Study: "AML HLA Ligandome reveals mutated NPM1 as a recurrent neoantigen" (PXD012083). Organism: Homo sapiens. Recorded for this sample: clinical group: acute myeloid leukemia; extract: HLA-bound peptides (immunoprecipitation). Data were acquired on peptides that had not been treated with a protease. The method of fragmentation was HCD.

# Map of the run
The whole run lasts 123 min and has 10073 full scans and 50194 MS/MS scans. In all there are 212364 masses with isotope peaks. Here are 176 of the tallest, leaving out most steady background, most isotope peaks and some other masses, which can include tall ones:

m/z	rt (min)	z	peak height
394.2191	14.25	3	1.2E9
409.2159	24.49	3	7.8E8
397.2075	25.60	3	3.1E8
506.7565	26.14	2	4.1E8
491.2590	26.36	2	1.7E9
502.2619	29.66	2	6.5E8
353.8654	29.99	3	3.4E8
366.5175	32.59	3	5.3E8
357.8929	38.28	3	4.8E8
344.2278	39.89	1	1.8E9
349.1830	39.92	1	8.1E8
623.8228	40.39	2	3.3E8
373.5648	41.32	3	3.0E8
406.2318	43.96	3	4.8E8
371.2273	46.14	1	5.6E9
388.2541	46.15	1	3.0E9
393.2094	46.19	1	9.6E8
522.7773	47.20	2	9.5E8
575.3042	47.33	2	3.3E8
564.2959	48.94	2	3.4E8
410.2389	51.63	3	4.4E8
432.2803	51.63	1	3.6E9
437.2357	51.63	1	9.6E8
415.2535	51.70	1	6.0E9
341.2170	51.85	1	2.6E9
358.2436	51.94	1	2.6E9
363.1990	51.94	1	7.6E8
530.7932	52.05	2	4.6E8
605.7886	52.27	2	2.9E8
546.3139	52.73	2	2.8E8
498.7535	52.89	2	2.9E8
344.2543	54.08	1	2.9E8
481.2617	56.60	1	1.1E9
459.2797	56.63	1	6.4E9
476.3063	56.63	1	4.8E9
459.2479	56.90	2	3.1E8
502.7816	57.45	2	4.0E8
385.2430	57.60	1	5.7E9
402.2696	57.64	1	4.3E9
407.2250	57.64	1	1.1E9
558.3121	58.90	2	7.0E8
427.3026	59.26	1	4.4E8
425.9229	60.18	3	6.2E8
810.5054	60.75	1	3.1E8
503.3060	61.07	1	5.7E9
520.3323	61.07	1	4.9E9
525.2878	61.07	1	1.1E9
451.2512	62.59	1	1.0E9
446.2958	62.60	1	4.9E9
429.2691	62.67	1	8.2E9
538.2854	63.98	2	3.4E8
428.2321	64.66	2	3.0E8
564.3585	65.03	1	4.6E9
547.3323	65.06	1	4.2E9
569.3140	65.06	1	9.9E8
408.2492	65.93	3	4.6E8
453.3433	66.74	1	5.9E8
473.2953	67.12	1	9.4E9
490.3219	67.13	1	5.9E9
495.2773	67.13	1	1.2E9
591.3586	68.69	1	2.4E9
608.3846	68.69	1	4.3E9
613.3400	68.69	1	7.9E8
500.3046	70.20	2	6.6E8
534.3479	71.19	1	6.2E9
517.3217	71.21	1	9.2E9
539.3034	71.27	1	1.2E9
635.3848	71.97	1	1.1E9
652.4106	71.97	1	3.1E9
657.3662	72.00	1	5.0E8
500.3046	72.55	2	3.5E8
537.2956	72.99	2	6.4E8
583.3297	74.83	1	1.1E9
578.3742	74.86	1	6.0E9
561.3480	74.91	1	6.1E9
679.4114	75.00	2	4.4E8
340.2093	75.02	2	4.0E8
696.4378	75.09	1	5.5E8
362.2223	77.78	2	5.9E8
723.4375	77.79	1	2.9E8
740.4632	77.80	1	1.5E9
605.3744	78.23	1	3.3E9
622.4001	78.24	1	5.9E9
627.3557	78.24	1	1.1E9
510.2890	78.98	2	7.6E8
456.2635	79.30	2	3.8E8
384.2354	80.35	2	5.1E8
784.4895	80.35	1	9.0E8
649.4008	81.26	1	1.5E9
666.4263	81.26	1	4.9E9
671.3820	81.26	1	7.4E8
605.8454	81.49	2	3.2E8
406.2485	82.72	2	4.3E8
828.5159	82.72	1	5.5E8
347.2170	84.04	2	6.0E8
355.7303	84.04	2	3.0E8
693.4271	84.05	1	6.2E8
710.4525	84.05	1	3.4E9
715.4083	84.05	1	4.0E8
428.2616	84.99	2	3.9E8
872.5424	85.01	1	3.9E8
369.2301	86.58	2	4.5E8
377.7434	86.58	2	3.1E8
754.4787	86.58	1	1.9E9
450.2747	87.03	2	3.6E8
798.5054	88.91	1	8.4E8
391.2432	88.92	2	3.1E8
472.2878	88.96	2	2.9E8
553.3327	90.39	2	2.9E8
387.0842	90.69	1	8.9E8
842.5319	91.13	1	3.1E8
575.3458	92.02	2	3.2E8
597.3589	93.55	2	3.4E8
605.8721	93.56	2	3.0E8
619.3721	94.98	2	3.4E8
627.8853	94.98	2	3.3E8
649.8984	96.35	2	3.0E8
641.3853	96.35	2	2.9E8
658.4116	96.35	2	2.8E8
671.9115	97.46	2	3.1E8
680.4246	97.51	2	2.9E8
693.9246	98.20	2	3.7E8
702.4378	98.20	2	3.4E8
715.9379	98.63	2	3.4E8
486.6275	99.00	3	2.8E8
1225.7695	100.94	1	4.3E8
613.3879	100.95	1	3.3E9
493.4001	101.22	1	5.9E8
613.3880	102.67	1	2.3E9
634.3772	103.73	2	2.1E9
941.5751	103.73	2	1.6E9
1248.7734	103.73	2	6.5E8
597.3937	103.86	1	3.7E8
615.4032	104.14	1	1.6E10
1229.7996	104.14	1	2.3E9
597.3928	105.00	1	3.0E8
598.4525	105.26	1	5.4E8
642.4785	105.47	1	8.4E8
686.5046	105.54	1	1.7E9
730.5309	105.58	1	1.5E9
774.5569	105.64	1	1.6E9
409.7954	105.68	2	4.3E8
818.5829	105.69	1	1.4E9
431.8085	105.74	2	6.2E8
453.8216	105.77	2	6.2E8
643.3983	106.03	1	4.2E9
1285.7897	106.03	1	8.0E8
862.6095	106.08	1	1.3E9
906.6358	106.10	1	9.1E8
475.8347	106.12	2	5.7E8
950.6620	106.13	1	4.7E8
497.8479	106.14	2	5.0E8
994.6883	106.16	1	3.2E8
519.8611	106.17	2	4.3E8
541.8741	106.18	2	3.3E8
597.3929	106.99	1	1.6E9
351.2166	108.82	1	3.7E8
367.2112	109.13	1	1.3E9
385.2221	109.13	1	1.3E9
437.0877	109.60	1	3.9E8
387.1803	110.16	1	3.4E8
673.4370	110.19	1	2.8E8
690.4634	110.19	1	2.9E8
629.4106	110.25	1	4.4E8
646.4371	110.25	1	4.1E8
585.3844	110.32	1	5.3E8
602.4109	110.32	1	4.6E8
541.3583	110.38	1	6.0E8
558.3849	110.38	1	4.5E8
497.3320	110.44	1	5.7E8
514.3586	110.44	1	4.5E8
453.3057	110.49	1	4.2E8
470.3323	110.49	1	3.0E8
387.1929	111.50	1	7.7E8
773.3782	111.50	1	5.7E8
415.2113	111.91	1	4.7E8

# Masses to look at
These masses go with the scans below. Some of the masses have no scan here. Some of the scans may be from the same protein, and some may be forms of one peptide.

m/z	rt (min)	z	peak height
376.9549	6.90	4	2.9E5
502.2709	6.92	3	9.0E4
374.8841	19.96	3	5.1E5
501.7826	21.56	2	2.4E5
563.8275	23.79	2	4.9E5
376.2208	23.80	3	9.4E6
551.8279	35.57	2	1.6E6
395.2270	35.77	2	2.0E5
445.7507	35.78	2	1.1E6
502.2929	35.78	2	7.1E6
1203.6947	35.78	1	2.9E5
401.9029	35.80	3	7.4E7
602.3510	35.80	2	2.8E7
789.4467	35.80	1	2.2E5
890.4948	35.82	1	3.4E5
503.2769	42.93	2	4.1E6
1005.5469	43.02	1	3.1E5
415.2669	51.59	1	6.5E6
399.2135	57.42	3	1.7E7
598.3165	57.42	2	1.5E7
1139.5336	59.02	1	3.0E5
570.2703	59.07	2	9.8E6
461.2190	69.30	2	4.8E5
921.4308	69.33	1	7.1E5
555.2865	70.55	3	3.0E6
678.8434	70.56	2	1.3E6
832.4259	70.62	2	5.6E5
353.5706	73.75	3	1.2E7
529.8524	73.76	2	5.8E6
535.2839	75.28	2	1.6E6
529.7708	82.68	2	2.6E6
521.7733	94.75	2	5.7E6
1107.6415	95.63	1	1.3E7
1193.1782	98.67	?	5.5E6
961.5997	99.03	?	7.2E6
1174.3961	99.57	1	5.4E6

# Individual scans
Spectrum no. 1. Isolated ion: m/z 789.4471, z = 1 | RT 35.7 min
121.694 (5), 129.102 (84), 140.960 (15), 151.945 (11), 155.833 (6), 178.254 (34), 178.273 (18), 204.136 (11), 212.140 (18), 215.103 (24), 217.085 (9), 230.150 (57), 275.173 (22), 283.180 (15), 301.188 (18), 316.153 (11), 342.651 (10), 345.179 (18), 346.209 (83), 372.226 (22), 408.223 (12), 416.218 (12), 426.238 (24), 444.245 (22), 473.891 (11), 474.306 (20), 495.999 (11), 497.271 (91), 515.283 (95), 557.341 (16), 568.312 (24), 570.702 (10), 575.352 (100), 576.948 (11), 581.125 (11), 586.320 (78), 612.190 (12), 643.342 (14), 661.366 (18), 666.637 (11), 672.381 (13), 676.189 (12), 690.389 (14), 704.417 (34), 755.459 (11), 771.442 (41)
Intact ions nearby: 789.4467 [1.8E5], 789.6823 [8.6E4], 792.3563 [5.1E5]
Peptide call: VDTKAAGK, confident, 99%
From: Filamin-A (FLNA, P21333)
Peak identities:
* 129.102 = y1-18
* 204.136 = y2
* 212.140 = int TK-18
* 215.103 = b2
* 230.150 = int TK
* 275.173 = y3
* 301.188 = int TKA
* 316.153 = b3
* 345.179 = int DTK
* 346.209 = y4
* 372.226 = int TKAA
* 416.218 = int DTKA
* 426.238 = b4-18
* 444.245 = b4
* 474.306 = y5
* 497.271 = b5-18
* 515.283 = b5
* 557.341 = y6-18
* 568.312 = b6-18
* 575.352 = y6
* 586.320 = b6
* 643.342 = b7
* 690.389 = y7
* 771.442 = precursor-18

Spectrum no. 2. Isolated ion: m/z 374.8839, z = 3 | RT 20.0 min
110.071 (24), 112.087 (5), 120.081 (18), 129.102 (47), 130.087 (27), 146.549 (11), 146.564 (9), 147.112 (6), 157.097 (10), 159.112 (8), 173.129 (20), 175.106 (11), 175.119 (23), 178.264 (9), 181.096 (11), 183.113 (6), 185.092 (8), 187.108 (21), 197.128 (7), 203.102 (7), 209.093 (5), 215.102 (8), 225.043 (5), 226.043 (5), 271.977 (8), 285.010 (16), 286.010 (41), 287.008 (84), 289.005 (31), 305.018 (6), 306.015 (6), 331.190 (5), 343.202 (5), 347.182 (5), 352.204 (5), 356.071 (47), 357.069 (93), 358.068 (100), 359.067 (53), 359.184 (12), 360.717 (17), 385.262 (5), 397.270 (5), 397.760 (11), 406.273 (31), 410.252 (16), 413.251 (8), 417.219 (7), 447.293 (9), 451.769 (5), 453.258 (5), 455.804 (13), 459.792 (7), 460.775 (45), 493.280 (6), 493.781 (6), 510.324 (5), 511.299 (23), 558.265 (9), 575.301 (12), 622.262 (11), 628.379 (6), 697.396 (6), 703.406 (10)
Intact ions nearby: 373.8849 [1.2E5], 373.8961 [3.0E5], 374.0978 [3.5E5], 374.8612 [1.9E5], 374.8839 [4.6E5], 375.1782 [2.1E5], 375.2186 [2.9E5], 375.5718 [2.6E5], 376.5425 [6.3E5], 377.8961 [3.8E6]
Peptide call: TTTVKFNRR, confident, 99%
From: Programmed cell death protein 5 (PDCD5, O14737)
Peak identities:
* 112.087 = imm. R-17
* 120.081 = imm. F
* 175.106 = a2
* 175.119 = y1
* 185.092 = b2-18
* 203.102 = b2
* 352.204 = y5-17^2
* 360.717 = y5^2
* 410.252 = y6^2
* 451.769 = y7-18^2
* 460.775 = y7^2
* 511.299 = y8^2
* 575.301 = y4-17
* 703.406 = y5-17

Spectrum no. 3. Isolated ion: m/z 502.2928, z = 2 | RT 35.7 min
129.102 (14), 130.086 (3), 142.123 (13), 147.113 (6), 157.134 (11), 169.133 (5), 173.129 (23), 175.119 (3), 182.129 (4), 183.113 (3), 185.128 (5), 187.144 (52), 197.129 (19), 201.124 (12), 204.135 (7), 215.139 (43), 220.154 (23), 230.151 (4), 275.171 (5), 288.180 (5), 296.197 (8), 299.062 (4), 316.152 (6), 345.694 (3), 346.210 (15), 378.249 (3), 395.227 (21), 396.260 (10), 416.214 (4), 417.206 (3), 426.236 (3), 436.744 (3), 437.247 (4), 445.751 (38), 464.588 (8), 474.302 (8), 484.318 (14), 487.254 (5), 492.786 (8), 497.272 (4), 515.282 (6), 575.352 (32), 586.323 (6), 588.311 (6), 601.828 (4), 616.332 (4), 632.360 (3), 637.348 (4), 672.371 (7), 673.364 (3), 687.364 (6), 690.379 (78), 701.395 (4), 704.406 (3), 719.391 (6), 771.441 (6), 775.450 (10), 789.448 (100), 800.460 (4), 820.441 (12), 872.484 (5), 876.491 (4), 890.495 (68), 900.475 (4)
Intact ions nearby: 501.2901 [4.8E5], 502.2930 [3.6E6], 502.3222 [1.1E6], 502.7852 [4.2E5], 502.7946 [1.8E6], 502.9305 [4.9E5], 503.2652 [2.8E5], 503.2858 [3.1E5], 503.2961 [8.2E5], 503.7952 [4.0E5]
Compared with scan 1, this peptide measures about 214.13 Da heavier. Recurring here: scan 1's y2, y3, y4, y5, y6 and y7. Moved by the same mass: scan 1's b6 to 800.460 (b8 here).
Peptide call: ITVDTKAAGK, confident, 99%
From: Filamin-A (FLNA, P21333)
Peak identities:
* 129.102 = y1-18
* 130.086 = y1-17
* 147.113 = y1
* 173.129 = int TV-28
* 183.113 = int TV-18
* 187.144 = a2
* 197.129 = b2-18
* 201.124 = int TV
* 204.135 = y2
* 215.139 = b2
* 230.151 = int TK
* 275.171 = y3
* 288.180 = y6^2
* 296.197 = b3-18
* 316.152 = int TVD
* 345.694 = y7^2
* 346.210 = y4
* 395.227 = y8^2
* 416.214 = int DTKA
* 436.744 = y9-18^2
* 445.751 = y9^2
* 474.302 = y5
* 575.352 = y6
* 672.371 = y7-18
* 690.379 = y7
* 771.441 = y8-18
* 789.448 = y8
* 800.460 = b8
* 872.484 = y9-18
* 890.495 = y9

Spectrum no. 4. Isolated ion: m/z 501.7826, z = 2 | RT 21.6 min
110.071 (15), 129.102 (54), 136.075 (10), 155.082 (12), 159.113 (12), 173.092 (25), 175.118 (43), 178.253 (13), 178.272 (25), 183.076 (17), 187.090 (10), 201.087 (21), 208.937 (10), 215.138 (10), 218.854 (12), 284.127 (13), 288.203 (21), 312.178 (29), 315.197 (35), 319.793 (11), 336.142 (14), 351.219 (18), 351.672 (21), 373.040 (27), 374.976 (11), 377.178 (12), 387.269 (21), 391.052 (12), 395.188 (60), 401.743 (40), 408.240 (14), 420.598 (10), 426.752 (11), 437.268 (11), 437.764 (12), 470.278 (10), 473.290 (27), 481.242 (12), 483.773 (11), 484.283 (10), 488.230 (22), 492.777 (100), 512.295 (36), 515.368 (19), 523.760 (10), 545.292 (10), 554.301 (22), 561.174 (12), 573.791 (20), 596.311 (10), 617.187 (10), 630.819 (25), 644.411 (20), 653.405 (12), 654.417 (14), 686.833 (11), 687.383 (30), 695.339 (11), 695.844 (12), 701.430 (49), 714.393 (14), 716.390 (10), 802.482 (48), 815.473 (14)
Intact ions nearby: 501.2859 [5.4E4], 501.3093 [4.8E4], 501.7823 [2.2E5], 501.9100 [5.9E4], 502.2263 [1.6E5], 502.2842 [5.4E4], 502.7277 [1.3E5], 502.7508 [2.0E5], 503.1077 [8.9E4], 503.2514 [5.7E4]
Peptide call: EATGEKVLR, confident, 99%
From: Protein UXT (UXT, Q9UBK9)
Peak identities:
* 173.092 = a2
* 175.118 = y1
* 183.076 = b2-18
* 201.087 = b2
* 284.127 = b3-18
* 288.203 = y2
* 351.219 = y6^2
* 387.269 = y3
* 401.743 = y7^2
* 437.268 = y8^2
* 492.777 = precursor-18^2
* 515.368 = y4
* 644.411 = y5
* 701.430 = y6
* 802.482 = y7

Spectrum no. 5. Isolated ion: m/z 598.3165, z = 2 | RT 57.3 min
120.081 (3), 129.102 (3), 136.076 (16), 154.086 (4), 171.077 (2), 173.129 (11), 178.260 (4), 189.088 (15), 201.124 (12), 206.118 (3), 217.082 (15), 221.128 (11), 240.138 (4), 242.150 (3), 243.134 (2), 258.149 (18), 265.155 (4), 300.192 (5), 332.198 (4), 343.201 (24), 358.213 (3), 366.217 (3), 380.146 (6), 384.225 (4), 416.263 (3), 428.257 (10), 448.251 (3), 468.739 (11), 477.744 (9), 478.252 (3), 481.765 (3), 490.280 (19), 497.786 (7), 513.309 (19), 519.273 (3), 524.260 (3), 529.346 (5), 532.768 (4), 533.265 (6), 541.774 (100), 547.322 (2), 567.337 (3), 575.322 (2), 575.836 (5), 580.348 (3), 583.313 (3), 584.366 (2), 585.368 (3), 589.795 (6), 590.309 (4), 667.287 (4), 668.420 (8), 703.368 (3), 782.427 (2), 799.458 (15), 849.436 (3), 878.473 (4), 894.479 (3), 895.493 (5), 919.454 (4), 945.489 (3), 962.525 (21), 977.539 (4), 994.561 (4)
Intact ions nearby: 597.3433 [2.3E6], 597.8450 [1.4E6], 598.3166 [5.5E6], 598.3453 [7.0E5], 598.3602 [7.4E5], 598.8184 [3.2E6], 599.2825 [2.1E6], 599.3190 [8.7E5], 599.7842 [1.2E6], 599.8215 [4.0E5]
Peptide call: SEYMRLRQL, confident, 99%
From: Histone-lysine N-methyltransferase EZH2 (EZH2, Q15910) (or a close relative)
Peak identities:
* 136.076 = imm. Y
* 189.088 = a2
* 217.082 = b2
* 242.150 = y2-18
* 243.134 = y2-17
* 380.146 = b3
* 416.263 = y3
* 468.739 = b7^2
* 481.765 = y7-17^2
* 490.280 = y7^2
* 524.260 = b8-17^2
* 529.346 = y4
* 532.768 = b8^2
* 667.287 = b5
* 668.420 = y5-17
* 799.458 = y6-17
* 919.454 = b7-17
* 962.525 = y7-17

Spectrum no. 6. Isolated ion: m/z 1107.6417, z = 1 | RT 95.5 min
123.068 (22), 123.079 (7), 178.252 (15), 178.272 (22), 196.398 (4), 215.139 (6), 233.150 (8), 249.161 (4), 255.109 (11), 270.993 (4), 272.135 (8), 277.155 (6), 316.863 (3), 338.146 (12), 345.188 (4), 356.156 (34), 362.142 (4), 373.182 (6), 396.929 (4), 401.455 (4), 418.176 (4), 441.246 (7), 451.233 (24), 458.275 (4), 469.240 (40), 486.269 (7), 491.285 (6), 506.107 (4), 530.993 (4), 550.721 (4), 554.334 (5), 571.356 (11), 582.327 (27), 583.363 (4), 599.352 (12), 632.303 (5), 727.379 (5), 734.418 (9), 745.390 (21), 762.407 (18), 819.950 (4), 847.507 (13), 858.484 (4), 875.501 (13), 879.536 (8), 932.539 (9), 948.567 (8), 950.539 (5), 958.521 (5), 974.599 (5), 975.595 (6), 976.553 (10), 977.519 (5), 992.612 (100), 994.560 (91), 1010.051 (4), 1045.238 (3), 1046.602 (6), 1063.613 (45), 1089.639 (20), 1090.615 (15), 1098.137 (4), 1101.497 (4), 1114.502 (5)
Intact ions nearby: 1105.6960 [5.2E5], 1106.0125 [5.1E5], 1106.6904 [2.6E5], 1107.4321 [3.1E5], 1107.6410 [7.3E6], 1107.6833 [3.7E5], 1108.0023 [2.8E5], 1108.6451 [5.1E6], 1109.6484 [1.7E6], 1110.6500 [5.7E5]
Peptide call: DRTLIYITL, confident, 99%
From: Actin-related protein 2/3 complex subunit 3 (ARPC3, O15145)
Peak identities:
* 215.139 = y2-18
* 233.150 = y2
* 249.161 = int IY-28
* 272.135 = b2
* 277.155 = int IY
* 345.188 = a3
* 373.182 = b3
* 458.275 = a4
* 469.240 = b4-17
* 486.269 = b4
* 491.285 = y4-18
* 571.356 = a5
* 582.327 = b5-17
* 599.352 = b5
* 734.418 = a6
* 745.390 = b6-17
* 762.407 = b6
* 847.507 = a7
* 858.484 = b7-17
* 875.501 = b7
* 974.599 = y8-18
* 975.595 = y8-17
* 976.553 = b8
* 992.612 = y8
* 1089.639 = precursor-18
* 1090.615 = precursor-17

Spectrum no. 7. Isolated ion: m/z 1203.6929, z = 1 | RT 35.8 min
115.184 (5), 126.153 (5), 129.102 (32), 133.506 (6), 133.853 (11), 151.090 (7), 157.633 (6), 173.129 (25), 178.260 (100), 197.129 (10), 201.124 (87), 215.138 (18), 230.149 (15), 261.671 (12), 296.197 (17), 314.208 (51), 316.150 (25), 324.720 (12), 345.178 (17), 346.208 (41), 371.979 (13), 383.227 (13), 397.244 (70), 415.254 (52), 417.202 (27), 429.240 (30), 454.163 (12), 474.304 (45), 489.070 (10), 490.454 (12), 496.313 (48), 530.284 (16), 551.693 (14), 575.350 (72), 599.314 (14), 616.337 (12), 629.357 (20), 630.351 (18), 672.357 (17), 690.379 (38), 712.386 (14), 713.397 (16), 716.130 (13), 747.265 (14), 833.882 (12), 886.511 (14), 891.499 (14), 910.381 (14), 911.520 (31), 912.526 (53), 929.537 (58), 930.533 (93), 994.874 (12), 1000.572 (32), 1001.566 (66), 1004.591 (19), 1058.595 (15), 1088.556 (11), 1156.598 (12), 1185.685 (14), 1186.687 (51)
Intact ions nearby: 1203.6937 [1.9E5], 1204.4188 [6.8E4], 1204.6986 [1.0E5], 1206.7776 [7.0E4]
Against scan 3, the neutral mass is about 200.11 Da heavier. Recurring here: scan 3's y4, y5, y6 and y7. Shifted by that mass: that scan's b2 to 415.254 (b4 here), b8 to 1000.572 (b10 here).
Peptide call: TVITVDTKAAGK, confident, 99%
From: Filamin-A (FLNA, P21333)
Peak identities:
* 129.102 = y1-18
* 173.129 = a2
* 201.124 = b2
* 314.208 = b3
* 316.150 = int TVD
* 345.178 = int DTK
* 346.208 = y4
* 415.254 = b4
* 417.202 = int TVDT
* 474.304 = y5
* 575.350 = y6
* 629.357 = b6
* 690.379 = y7
* 712.386 = b7-18
* 911.520 = b9-18
* 929.537 = b9
* 1000.572 = b10
* 1185.685 = precursor-18
* 1186.687 = precursor-17

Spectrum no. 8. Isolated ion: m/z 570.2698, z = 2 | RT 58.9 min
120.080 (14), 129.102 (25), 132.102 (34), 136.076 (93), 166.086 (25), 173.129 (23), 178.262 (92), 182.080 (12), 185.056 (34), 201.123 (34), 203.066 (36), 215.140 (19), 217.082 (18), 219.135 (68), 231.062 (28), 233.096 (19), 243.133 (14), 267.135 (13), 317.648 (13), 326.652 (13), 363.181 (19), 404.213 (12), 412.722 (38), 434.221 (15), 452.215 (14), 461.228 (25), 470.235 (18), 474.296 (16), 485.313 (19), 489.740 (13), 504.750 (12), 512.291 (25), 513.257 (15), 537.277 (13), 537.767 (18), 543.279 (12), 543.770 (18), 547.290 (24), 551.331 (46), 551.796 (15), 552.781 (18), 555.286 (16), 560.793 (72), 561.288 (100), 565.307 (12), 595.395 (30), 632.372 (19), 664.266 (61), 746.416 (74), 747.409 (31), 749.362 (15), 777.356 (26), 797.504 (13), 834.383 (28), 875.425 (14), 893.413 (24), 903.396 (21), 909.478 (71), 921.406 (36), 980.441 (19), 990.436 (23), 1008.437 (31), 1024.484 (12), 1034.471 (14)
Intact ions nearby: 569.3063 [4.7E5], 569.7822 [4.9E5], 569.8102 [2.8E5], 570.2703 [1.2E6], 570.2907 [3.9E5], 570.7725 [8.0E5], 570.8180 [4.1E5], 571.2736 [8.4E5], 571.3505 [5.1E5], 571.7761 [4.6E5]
Peptide call: DDYNRIGSSL, confident, 99%
From: Sorting nexin-6 (SNX6, Q9UNH7)
Peak identities:
* 132.102 = y1
* 136.076 = imm. Y
* 201.123 = y2-18
* 203.066 = a2
* 219.135 = y2
* 231.062 = b2
* 363.181 = y4
* 632.372 = y6
* 664.266 = b5
* 746.416 = y7
* 749.362 = a6
* 777.356 = b6
* 834.383 = b7
* 893.413 = a8
* 903.396 = b8-18
* 909.478 = y8
* 921.406 = b8
* 980.441 = a9
* 990.436 = b9-18
* 1008.437 = b9

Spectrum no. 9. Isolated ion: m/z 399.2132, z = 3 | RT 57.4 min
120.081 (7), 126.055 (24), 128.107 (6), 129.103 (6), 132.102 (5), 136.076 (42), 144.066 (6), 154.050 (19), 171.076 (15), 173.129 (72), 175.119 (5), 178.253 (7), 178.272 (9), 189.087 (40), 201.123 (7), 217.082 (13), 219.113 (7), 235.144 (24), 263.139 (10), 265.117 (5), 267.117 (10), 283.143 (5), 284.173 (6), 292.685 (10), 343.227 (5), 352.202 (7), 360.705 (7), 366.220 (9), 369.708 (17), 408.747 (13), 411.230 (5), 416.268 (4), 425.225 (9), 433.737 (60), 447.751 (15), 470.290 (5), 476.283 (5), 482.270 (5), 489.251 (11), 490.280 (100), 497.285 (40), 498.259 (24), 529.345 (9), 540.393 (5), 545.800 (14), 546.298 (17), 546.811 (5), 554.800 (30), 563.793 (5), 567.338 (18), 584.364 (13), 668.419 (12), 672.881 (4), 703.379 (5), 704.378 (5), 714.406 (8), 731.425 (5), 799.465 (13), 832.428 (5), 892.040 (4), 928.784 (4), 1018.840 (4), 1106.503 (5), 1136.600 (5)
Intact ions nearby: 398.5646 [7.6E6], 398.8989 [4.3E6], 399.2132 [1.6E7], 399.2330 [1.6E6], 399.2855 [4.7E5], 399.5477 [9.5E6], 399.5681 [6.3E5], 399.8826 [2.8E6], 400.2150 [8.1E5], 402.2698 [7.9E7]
Same neutral mass as scan 5, at another charge and at about the same time. Recurring here: scan 5's b2, y4 and y7^2.
Peptide call: SEYMRLRQL, confident, 99%
From: Histone-lysine N-methyltransferase EZH2 (EZH2, Q15910) (or a close relative)
Peak identities:
* 132.102 = y1
* 136.076 = imm. Y
* 189.087 = a2
* 217.082 = b2
* 343.227 = y5^2
* 408.747 = y6^2
* 490.280 = y7^2
* 529.345 = y4
* 545.800 = y8-18^2
* 546.298 = y8-18^2 13C
* 554.800 = y8^2
* 668.419 = y5-17
* 799.465 = y6-17

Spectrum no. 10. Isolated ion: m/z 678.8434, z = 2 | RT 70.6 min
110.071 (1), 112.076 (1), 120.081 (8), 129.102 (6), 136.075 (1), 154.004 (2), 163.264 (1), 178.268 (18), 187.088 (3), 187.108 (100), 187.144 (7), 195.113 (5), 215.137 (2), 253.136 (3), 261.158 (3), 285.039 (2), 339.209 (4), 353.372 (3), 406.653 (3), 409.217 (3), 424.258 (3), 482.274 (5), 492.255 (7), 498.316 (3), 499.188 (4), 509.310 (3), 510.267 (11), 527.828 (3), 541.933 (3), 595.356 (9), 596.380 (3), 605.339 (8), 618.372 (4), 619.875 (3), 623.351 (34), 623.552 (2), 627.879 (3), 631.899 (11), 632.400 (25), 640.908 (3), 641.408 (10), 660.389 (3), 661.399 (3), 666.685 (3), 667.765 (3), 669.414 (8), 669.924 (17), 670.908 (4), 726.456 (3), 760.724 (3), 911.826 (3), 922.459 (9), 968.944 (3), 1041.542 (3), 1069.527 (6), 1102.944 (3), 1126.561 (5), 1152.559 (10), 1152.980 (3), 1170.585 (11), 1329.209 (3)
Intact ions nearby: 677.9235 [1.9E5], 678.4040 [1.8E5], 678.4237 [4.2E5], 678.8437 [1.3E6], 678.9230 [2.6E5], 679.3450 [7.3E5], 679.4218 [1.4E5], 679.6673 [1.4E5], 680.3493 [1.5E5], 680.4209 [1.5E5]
Peptide call: TLASHLPSDFTPA, confident, 99%
From: Hemoglobin subunit alpha (HBA, P01966, Bos taurus) (or a close relative), a common contaminant
Peak identities:
* 110.071 = imm. H
* 120.081 = imm. F
* 187.108 = y2
* 187.144 = a2
* 215.137 = b2
* 409.217 = int LASH
* 482.274 = a5
* 492.255 = b5-18
* 510.267 = b5
* 595.356 = a6
* 605.339 = b6-18
* 623.351 = b6
* 922.459 = b9
* 1041.542 = a10
* 1069.527 = b10
* 1152.559 = b11-18
* 1170.585 = b11

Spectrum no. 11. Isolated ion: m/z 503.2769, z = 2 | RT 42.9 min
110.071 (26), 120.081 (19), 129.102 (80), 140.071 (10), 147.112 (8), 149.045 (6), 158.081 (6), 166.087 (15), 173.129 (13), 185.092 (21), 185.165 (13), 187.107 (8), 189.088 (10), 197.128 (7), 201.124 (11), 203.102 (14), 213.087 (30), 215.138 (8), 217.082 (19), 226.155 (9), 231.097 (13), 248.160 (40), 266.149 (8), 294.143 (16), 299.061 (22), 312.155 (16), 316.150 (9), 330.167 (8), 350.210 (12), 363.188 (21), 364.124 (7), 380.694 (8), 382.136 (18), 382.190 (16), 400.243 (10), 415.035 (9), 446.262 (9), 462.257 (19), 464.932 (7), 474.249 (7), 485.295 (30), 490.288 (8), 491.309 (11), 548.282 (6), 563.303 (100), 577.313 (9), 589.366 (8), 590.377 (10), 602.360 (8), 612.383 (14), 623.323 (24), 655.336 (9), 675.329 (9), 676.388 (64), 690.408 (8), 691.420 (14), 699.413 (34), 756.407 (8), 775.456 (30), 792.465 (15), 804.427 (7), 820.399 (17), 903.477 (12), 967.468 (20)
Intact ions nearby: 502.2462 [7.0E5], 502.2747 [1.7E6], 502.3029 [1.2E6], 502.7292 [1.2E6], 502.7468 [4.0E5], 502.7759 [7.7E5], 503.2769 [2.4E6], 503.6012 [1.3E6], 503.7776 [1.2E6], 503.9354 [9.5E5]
Peptide call: ETVITVDTK, confident, 99%
From: Filamin-A (FLNA, P21333)
Peak identities:
* 129.102 = y1-18
* 147.112 = y1
* 203.102 = a2
* 213.087 = b2-18
* 231.097 = b2
* 248.160 = y2
* 312.155 = b3-18
* 316.150 = int TVD
* 330.167 = b3
* 363.188 = y3
* 462.257 = y4
* 563.303 = y5
* 676.388 = y6
* 775.456 = y7

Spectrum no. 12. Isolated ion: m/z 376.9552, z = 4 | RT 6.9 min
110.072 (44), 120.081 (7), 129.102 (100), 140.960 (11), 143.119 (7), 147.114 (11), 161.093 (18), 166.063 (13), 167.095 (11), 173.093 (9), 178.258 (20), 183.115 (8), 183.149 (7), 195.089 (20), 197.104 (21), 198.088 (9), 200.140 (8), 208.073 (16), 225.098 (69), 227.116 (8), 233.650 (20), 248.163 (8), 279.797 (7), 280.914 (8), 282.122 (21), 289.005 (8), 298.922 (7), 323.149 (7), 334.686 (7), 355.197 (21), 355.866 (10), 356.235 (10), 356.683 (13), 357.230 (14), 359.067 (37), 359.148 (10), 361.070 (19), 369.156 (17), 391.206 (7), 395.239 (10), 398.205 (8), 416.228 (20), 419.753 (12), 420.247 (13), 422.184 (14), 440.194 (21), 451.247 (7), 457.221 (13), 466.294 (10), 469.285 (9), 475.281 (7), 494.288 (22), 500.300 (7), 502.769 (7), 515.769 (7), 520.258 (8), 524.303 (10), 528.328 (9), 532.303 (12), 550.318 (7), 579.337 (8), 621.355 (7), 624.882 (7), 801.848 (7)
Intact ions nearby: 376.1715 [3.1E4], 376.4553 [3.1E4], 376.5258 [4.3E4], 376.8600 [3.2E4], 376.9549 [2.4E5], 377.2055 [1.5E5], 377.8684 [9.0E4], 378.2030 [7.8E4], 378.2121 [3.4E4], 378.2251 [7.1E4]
Peptide call: SHGSAQVKGHGAKVAA, confident, 99%
From: Hemoglobin subunit alpha (HBA, P01966, Bos taurus) (or a close relative), a common contaminant
Peak identities:
* 110.072 = imm. H
* 161.093 = y2
* 197.104 = a2
* 225.098 = b2
* 282.122 = b3
* 323.149 = int GHGA
* 355.197 = y15^4
* 369.156 = b4
* 398.205 = b8^2
* 419.753 = y9^2
* 422.184 = b5-18
* 440.194 = b5
* 469.285 = y10^2

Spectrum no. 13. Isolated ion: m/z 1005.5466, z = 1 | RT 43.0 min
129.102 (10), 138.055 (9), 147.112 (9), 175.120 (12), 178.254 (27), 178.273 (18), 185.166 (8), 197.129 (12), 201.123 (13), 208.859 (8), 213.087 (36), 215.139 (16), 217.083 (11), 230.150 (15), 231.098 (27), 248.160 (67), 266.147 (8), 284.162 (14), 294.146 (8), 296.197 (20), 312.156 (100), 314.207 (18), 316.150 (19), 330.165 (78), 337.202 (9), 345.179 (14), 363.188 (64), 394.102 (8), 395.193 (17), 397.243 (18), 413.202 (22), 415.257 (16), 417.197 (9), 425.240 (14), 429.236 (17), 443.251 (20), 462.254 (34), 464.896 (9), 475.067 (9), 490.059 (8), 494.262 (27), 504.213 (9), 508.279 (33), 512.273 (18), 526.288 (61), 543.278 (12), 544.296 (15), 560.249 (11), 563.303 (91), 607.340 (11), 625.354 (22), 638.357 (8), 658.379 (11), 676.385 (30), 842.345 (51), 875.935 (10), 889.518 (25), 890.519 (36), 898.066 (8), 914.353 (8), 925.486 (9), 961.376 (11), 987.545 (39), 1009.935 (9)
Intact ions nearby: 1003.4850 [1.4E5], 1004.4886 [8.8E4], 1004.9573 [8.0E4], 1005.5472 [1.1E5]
The same neutral mass as scan 11, in a different charge state and at about the same time. Shared peaks include scan 11's b2, b3, y1, y2, y3, y4, y5 and y6.
Peptide call: ETVITVDTK, confident, 99%
From: Filamin-A (FLNA, P21333)
Peak identities:
* 129.102 = y1-18
* 147.112 = y1
* 197.129 = int IT-18
* 201.123 = int TV
* 215.139 = int IT
* 217.083 = int DT
* 230.150 = y2-18
* 231.098 = b2
* 248.160 = y2
* 296.197 = int TVI-18
* 314.207 = int TVI
* 316.150 = int TVD
* 330.165 = b3
* 363.188 = y3
* 415.257 = a4
* 417.197 = int TVDT
* 425.240 = b4-18
* 429.236 = int ITVD
* 443.251 = b4
* 462.254 = y4
* 526.288 = b5-18
* 544.296 = b5
* 563.303 = y5
* 625.354 = b6-18
* 658.379 = y6-18
* 676.385 = y6

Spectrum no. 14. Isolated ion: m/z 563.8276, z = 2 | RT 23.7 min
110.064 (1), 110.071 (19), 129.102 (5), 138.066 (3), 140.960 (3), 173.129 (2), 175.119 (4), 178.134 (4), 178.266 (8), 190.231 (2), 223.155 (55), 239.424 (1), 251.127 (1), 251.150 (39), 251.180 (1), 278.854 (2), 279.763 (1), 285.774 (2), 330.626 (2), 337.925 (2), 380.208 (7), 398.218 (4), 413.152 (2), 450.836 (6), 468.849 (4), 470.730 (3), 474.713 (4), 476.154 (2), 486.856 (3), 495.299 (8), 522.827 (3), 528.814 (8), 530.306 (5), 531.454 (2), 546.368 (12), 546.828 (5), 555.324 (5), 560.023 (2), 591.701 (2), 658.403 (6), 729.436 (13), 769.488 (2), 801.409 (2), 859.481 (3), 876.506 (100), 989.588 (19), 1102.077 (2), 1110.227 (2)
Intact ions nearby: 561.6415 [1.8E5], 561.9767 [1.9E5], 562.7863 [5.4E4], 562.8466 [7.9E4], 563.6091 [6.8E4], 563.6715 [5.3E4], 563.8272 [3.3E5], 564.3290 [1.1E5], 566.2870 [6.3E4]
Peptide call: HIFAKVQQR, confident, 99%
From: SWI/SNF-related matrix-associated actin-dependent regulator of chromatin subfamily D member 2 (SMARCD2, Q92925)
Peak identities:
* 110.071 = imm. H
* 175.119 = y1
* 223.155 = a2
* 251.150 = b2
* 380.208 = b3-18
* 398.218 = b3
* 495.299 = y8^2
* 530.306 = y4
* 658.403 = y5
* 729.436 = y6
* 859.481 = y7-17
* 876.506 = y7
* 989.588 = y8

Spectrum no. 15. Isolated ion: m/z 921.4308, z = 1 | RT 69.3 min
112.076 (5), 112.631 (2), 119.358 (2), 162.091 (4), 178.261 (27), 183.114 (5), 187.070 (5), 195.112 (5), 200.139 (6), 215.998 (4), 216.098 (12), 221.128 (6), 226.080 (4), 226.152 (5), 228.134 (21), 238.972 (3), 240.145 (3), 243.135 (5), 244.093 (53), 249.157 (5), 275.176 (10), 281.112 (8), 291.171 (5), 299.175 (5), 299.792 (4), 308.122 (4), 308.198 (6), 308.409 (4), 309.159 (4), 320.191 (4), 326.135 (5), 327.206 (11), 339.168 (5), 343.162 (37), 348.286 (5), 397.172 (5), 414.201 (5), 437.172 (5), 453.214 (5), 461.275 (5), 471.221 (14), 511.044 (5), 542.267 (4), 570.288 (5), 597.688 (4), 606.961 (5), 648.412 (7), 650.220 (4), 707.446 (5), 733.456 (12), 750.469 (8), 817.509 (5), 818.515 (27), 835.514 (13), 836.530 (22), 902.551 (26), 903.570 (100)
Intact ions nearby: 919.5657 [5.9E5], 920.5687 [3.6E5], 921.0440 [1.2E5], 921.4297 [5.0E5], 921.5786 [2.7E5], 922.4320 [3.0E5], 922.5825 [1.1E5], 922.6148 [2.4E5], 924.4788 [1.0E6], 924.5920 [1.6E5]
Peptide call: NEVQVADF, probable, 90%
From: GDNF-inducible zinc finger protein 1 (GZF1, Q9H116)
Peak identities:
* 216.098 = a2
* 244.093 = b2
* 281.112 = y2
* 327.206 = int VQV
* 343.162 = b3
* 414.201 = int QVAD
* 453.214 = b4-18
* 471.221 = b4
* 570.288 = b5

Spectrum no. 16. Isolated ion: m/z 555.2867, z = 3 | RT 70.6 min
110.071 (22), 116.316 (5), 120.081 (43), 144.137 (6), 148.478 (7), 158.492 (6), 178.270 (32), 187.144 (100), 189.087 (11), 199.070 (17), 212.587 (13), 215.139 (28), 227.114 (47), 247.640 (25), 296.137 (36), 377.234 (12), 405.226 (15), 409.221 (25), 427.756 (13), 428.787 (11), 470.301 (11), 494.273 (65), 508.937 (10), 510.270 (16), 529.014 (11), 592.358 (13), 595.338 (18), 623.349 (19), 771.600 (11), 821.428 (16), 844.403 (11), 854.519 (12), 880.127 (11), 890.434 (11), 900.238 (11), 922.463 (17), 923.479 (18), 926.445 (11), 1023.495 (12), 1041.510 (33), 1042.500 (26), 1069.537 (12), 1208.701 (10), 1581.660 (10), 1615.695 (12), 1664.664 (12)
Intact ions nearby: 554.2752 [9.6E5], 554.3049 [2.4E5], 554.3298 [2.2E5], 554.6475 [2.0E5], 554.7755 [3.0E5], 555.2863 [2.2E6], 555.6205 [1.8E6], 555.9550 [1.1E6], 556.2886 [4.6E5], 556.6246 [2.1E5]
Against scan 10, this peptide measures about 307.17 Da heavier. Shared peaks include scan 10's b2, b5, b6, b9 and b10. Moved by the same mass: scan 10's y2 to 494.273 (y5 here).
Peptide call: TLASHLPSDFTPAVHA, probable, 90%
From: Hemoglobin subunit alpha (HBA, P01966, Bos taurus) (or a close relative), a common contaminant
Peak identities:
* 110.071 = imm. H
* 120.081 = imm. F
* 187.144 = a2
* 215.139 = b2
* 227.114 = y2
* 247.640 = y5^2
* 296.137 = int ASH
* 405.226 = int PAVH
* 409.221 = int LASH
* 494.273 = y5
* 510.270 = b5
* 623.349 = b6
* 922.463 = b9
* 926.445 = y9-18
* 1023.495 = y10-18
* 1041.510 = y10
* 1069.537 = b10

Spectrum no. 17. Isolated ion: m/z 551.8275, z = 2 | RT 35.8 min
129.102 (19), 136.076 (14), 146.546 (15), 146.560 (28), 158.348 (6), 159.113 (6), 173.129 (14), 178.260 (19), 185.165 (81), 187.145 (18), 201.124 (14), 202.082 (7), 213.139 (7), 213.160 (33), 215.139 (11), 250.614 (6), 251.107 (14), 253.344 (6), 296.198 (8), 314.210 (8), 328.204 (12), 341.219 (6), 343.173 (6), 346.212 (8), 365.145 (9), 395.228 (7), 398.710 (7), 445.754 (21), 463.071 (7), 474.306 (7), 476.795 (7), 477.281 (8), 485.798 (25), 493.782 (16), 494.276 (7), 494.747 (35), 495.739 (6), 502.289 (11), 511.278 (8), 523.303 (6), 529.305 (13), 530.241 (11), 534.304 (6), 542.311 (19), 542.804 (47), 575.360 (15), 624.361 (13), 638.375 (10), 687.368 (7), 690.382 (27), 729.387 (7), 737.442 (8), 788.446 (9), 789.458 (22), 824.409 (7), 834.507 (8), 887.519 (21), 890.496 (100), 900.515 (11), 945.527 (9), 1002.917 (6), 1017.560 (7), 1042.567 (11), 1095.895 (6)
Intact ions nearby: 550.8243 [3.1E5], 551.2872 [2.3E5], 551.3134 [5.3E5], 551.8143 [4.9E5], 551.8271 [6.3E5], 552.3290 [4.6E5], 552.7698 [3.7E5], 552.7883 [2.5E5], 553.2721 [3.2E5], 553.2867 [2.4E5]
Relative to scan 3, the neutral mass is about 99.07 Da heavier. Recurring here: scan 3's y4, y5, y6, y7, y8, y8^2, y9 and y9^2. Moved by the same mass: scan 3's b2 to 314.210 (b3 here).
Peptide call: VITVDTKAAGK, confident, 99%
From: Filamin-A (FLNA, P21333)
Peak identities:
* 129.102 = y1-18
* 185.165 = a2
* 213.160 = b2
* 296.198 = b3-18
* 314.210 = b3
* 346.212 = y4
* 395.228 = y8^2
* 445.754 = y9^2
* 474.306 = y5
* 493.782 = y10-17^2
* 502.289 = y10^2
* 575.360 = y6
* 690.382 = y7
* 789.458 = y8
* 890.496 = y9

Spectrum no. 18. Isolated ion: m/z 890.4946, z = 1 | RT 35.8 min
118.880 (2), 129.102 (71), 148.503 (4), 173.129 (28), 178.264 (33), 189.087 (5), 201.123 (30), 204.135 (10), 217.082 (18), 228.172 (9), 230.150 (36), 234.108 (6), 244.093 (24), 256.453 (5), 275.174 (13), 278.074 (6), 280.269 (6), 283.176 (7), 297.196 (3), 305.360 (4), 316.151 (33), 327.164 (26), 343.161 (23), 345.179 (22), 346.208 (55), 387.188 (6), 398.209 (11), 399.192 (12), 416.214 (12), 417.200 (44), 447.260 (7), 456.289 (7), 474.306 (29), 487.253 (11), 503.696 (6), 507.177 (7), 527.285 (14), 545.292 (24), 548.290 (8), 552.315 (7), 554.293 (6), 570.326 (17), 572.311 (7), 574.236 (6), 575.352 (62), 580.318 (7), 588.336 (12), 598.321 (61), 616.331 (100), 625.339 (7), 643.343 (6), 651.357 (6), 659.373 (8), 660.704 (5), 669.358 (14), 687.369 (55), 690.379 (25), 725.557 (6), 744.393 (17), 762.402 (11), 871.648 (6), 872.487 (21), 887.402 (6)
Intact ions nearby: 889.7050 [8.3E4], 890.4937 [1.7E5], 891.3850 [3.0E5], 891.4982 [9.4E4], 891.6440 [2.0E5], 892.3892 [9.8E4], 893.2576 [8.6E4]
Against scan 1, the neutral mass is about 101.05 Da heavier. Shared peaks include scan 1's y2, y3, y4, y5, y6 and y7. Shifted by that mass: scan 1's b2 to 316.151 (b3 here), b3 to 417.200 (b4 here), b4 to 545.292 (b5 here), b5 to 616.331 (b6 here), b6 to 687.369 (b7 here).
Peptide call: TVDTKAAGK, confident, 99%
From: Filamin-A (FLNA, P21333)
Peak identities:
* 129.102 = y1-18
* 173.129 = a2
* 189.087 = int DT-28
* 201.123 = b2
* 204.135 = y2
* 217.082 = int DT
* 230.150 = int TK
* 275.174 = y3
* 316.151 = b3
* 327.164 = int DTK-18
* 345.179 = int DTK
* 346.208 = y4
* 399.192 = b4-18
* 416.214 = int DTKA
* 417.200 = b4
* 474.306 = y5
* 527.285 = b5-18
* 545.292 = b5
* 575.352 = y6
* 588.336 = a6
* 598.321 = b6-18
* 616.331 = b6
* 659.373 = a7
* 669.358 = b7-18
* 687.369 = b7
* 690.379 = y7
* 744.393 = b8
* 872.487 = precursor-18

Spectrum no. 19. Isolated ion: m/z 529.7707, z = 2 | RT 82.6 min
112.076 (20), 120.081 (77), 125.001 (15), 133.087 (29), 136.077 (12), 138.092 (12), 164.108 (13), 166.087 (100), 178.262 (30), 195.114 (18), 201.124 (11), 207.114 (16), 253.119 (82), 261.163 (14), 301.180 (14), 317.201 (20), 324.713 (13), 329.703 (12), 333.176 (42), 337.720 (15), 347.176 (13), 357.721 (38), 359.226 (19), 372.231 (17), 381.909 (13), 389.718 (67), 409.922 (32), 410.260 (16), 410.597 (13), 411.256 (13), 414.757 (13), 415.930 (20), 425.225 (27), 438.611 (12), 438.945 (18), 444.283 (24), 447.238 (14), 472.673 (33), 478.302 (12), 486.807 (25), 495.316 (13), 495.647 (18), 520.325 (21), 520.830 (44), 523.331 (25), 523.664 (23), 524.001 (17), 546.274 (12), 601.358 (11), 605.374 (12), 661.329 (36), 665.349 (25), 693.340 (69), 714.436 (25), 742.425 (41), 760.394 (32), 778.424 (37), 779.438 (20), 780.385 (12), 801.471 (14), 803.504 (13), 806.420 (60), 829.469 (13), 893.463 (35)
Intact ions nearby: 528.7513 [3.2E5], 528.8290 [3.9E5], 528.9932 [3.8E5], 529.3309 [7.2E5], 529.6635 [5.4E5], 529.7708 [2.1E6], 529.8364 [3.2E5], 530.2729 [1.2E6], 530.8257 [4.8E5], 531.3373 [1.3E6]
Peptide call: LERM[Oxidation]FLSF, probable, 90%
From: Hemoglobin subunit alpha (HBA, P01966, Bos taurus) (or a close relative), a common contaminant
Peak identities:
* 120.081 = imm. F
* 166.087 = y1
* 253.119 = y2
* 347.176 = b5^2
* 447.238 = b7^2
* 546.274 = b4
* 665.349 = a5
* 693.340 = b5
* 742.425 = b6-64
* 806.420 = b6
* 893.463 = b7

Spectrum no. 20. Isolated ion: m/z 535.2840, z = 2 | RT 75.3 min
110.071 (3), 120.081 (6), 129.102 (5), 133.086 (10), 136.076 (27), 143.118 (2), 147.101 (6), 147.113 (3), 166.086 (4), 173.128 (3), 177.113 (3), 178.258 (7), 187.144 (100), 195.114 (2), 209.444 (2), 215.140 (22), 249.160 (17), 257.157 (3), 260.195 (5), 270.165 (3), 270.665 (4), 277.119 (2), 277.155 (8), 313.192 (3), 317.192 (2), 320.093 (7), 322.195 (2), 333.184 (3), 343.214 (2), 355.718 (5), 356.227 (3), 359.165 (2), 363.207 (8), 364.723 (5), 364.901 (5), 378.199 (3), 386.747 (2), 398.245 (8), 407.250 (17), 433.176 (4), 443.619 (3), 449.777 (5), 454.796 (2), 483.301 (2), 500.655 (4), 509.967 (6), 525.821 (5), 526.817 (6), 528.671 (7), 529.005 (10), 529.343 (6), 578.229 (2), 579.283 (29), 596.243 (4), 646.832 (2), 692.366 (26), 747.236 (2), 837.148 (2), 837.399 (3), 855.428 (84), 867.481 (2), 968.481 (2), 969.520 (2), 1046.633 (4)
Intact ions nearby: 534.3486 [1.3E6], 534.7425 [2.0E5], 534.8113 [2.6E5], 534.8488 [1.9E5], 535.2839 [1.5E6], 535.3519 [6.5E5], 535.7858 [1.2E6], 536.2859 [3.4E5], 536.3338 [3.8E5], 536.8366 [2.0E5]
Peptide call: TLYISECLK, confident, 99%
From: Actin-related protein 2/3 complex subunit 3 (ARPC3, O15145)
Peak identities:
* 129.102 = y1-18
* 136.076 = imm. Y
* 147.113 = y1
* 187.144 = a2
* 215.140 = b2
* 249.160 = int LY-28
* 260.195 = y2
* 277.155 = int LY
* 320.093 = int SEC
* 363.207 = y3
* 378.199 = b3
* 433.176 = int ISEC
* 579.283 = y5
* 692.366 = y6
* 855.428 = y7

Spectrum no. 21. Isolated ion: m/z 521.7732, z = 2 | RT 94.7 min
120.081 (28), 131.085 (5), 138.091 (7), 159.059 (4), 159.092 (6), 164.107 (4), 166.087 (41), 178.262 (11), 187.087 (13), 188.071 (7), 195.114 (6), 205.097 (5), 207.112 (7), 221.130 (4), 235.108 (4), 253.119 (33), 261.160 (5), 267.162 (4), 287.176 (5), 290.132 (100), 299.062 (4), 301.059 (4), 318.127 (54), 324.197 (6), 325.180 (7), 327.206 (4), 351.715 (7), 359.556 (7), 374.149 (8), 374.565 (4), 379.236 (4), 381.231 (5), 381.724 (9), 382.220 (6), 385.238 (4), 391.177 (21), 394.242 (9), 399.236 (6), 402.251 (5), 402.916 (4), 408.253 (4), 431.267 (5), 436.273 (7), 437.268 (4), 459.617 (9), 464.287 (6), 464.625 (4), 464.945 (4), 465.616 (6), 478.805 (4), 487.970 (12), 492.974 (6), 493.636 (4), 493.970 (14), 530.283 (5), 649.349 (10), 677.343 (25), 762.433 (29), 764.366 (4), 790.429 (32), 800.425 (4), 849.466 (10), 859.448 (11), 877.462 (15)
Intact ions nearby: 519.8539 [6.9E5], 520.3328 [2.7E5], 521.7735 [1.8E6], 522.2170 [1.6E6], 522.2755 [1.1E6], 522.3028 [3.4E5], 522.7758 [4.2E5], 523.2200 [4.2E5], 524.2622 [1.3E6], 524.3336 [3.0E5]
Relative to scan 19, this peptide measures about 16.00 Da lighter. Shared peaks include that scan's y1 and y2. Moved by the same mass: scan 19's b5 to 677.343, b6 to 790.429, b7 to 877.462.
Peptide call: LERMFLSF, confident, 99%
From: Hemoglobin subunit alpha (HBA, P01966, Bos taurus) (or a close relative), a common contaminant
Peak identities:
* 120.081 = imm. F
* 166.087 = y1
* 235.108 = y2-18
* 253.119 = y2
* 399.236 = b3
* 649.349 = a5
* 677.343 = b5
* 762.433 = a6
* 790.429 = b6
* 849.466 = a7
* 859.448 = b7-18
* 877.462 = b7

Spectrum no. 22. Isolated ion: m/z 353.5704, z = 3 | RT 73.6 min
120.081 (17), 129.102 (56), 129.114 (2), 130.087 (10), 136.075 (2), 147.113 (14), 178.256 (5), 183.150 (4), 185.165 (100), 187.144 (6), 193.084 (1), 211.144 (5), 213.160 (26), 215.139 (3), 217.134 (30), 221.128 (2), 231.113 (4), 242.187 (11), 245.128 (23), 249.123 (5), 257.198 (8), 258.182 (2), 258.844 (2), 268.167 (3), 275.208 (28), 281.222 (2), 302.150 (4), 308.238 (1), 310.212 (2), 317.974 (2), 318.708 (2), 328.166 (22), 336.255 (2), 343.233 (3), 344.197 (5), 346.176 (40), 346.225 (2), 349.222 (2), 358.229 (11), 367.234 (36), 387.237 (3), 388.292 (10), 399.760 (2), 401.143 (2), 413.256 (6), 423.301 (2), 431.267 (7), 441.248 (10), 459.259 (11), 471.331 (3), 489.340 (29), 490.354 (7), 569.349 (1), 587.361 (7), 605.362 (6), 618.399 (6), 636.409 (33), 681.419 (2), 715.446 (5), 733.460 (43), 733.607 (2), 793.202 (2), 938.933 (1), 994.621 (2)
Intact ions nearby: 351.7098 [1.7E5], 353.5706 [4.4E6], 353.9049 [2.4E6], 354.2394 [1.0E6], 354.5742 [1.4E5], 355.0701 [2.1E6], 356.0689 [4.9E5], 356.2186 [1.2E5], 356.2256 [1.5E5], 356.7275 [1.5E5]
Peptide call: LVIPFTIKK, confident, 99%
From: Filamin-A (FLNA, P21333)
Peak identities:
* 120.081 = imm. F
* 129.102 = y1-18
* 130.087 = y1-17
* 147.113 = y1
* 183.150 = int IP-28
* 185.165 = a2
* 187.144 = int TI-28
* 211.144 = int IP
* 213.160 = b2
* 215.139 = int TI
* 217.134 = int PF-28
* 221.128 = int FT-28
* 231.113 = int FT-18
* 242.187 = int IK
* 245.128 = int PF
* 249.123 = int FT
* 257.198 = y2-18
* 258.182 = y2-17
* 275.208 = y2
* 310.212 = int VIP
* 318.708 = y5^2
* 328.166 = int PFT-18
* 343.233 = int TIK
* 346.176 = int PFT
* 358.229 = y6-18^2
* 367.234 = y6^2
* 388.292 = y3
* 423.301 = b4
* 459.259 = int IPFT
* 471.331 = y4-18
* 489.340 = y4
* 618.399 = y5-18
* 636.409 = y5
* 715.446 = y6-18
* 733.460 = y6

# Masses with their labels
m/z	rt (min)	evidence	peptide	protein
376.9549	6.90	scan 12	SHGSAQVKGHGAKVAA	HBA of Bos taurus (or a close relative), a contaminant
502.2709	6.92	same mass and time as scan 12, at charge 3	SHGSAQVKGHGAKVAA	HBA of Bos taurus (or a close relative), a contaminant
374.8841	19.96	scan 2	TTTVKFNRR	PDCD5
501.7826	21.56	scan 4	EATGEKVLR	UXT
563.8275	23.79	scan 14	HIFAKVQQR	SMARCD2
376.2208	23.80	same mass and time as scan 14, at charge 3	HIFAKVQQR	SMARCD2
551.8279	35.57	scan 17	VITVDTKAAGK	FLNA
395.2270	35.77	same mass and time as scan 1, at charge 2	VDTKAAGK	FLNA
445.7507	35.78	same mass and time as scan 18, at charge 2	TVDTKAAGK	FLNA
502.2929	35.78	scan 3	ITVDTKAAGK	FLNA
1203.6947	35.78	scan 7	TVITVDTKAAGK	FLNA
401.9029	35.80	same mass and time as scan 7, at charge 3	TVITVDTKAAGK	FLNA
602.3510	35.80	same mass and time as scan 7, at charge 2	TVITVDTKAAGK	FLNA
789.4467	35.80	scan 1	VDTKAAGK	FLNA
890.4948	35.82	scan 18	TVDTKAAGK	FLNA
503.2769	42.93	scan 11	ETVITVDTK	FLNA
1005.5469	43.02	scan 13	ETVITVDTK	FLNA
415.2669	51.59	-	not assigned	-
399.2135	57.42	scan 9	SEYMRLRQL	EZH2 (or a close relative)
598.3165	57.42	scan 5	SEYMRLRQL	EZH2 (or a close relative)
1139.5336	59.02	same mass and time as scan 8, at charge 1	DDYNRIGSSL	SNX6
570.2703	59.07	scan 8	DDYNRIGSSL	SNX6
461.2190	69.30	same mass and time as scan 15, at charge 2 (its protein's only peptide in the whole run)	NEVQVADF	GZF1 (rests on one peptide)
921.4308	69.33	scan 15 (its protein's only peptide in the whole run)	NEVQVADF	GZF1 (rests on one peptide)
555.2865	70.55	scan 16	TLASHLPSDFTPAVHA	HBA of Bos taurus (or a close relative), a contaminant
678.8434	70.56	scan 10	TLASHLPSDFTPA	HBA of Bos taurus (or a close relative), a contaminant
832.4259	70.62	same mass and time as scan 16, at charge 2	TLASHLPSDFTPAVHA	HBA of Bos taurus (or a close relative), a contaminant
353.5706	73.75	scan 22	LVIPFTIKK	FLNA
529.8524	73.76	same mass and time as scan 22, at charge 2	LVIPFTIKK	FLNA
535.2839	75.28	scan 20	TLYISECLK	ARPC3
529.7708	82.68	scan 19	LERM[Oxidation]FLSF	HBA of Bos taurus (or a close relative), a contaminant
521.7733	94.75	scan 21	LERMFLSF	HBA of Bos taurus (or a close relative), a contaminant
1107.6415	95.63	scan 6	DRTLIYITL	ARPC3
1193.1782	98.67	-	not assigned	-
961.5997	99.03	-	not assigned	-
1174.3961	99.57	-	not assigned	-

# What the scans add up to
- Scans 1, 3, 7, 11, 13, 17, 18 and 22: 7 peptides of Filamin-A (FLNA, P21333). These scans cover residues 1669-1681 and 1793-1801 of its 2647 residues.
- Scans 6 and 20: 2 peptides of Actin-related protein 2/3 complex subunit 3 (ARPC3, O15145). These scans cover residues 65-80 of its 178 residues.
- Scans 10, 12, 16, 19 and 21: 4 peptides of Hemoglobin subunit alpha (HBA, P01966, Bos taurus), a common contaminant. These scans cover residues 30-37, 50-65 and 109-124 of its 142 residues.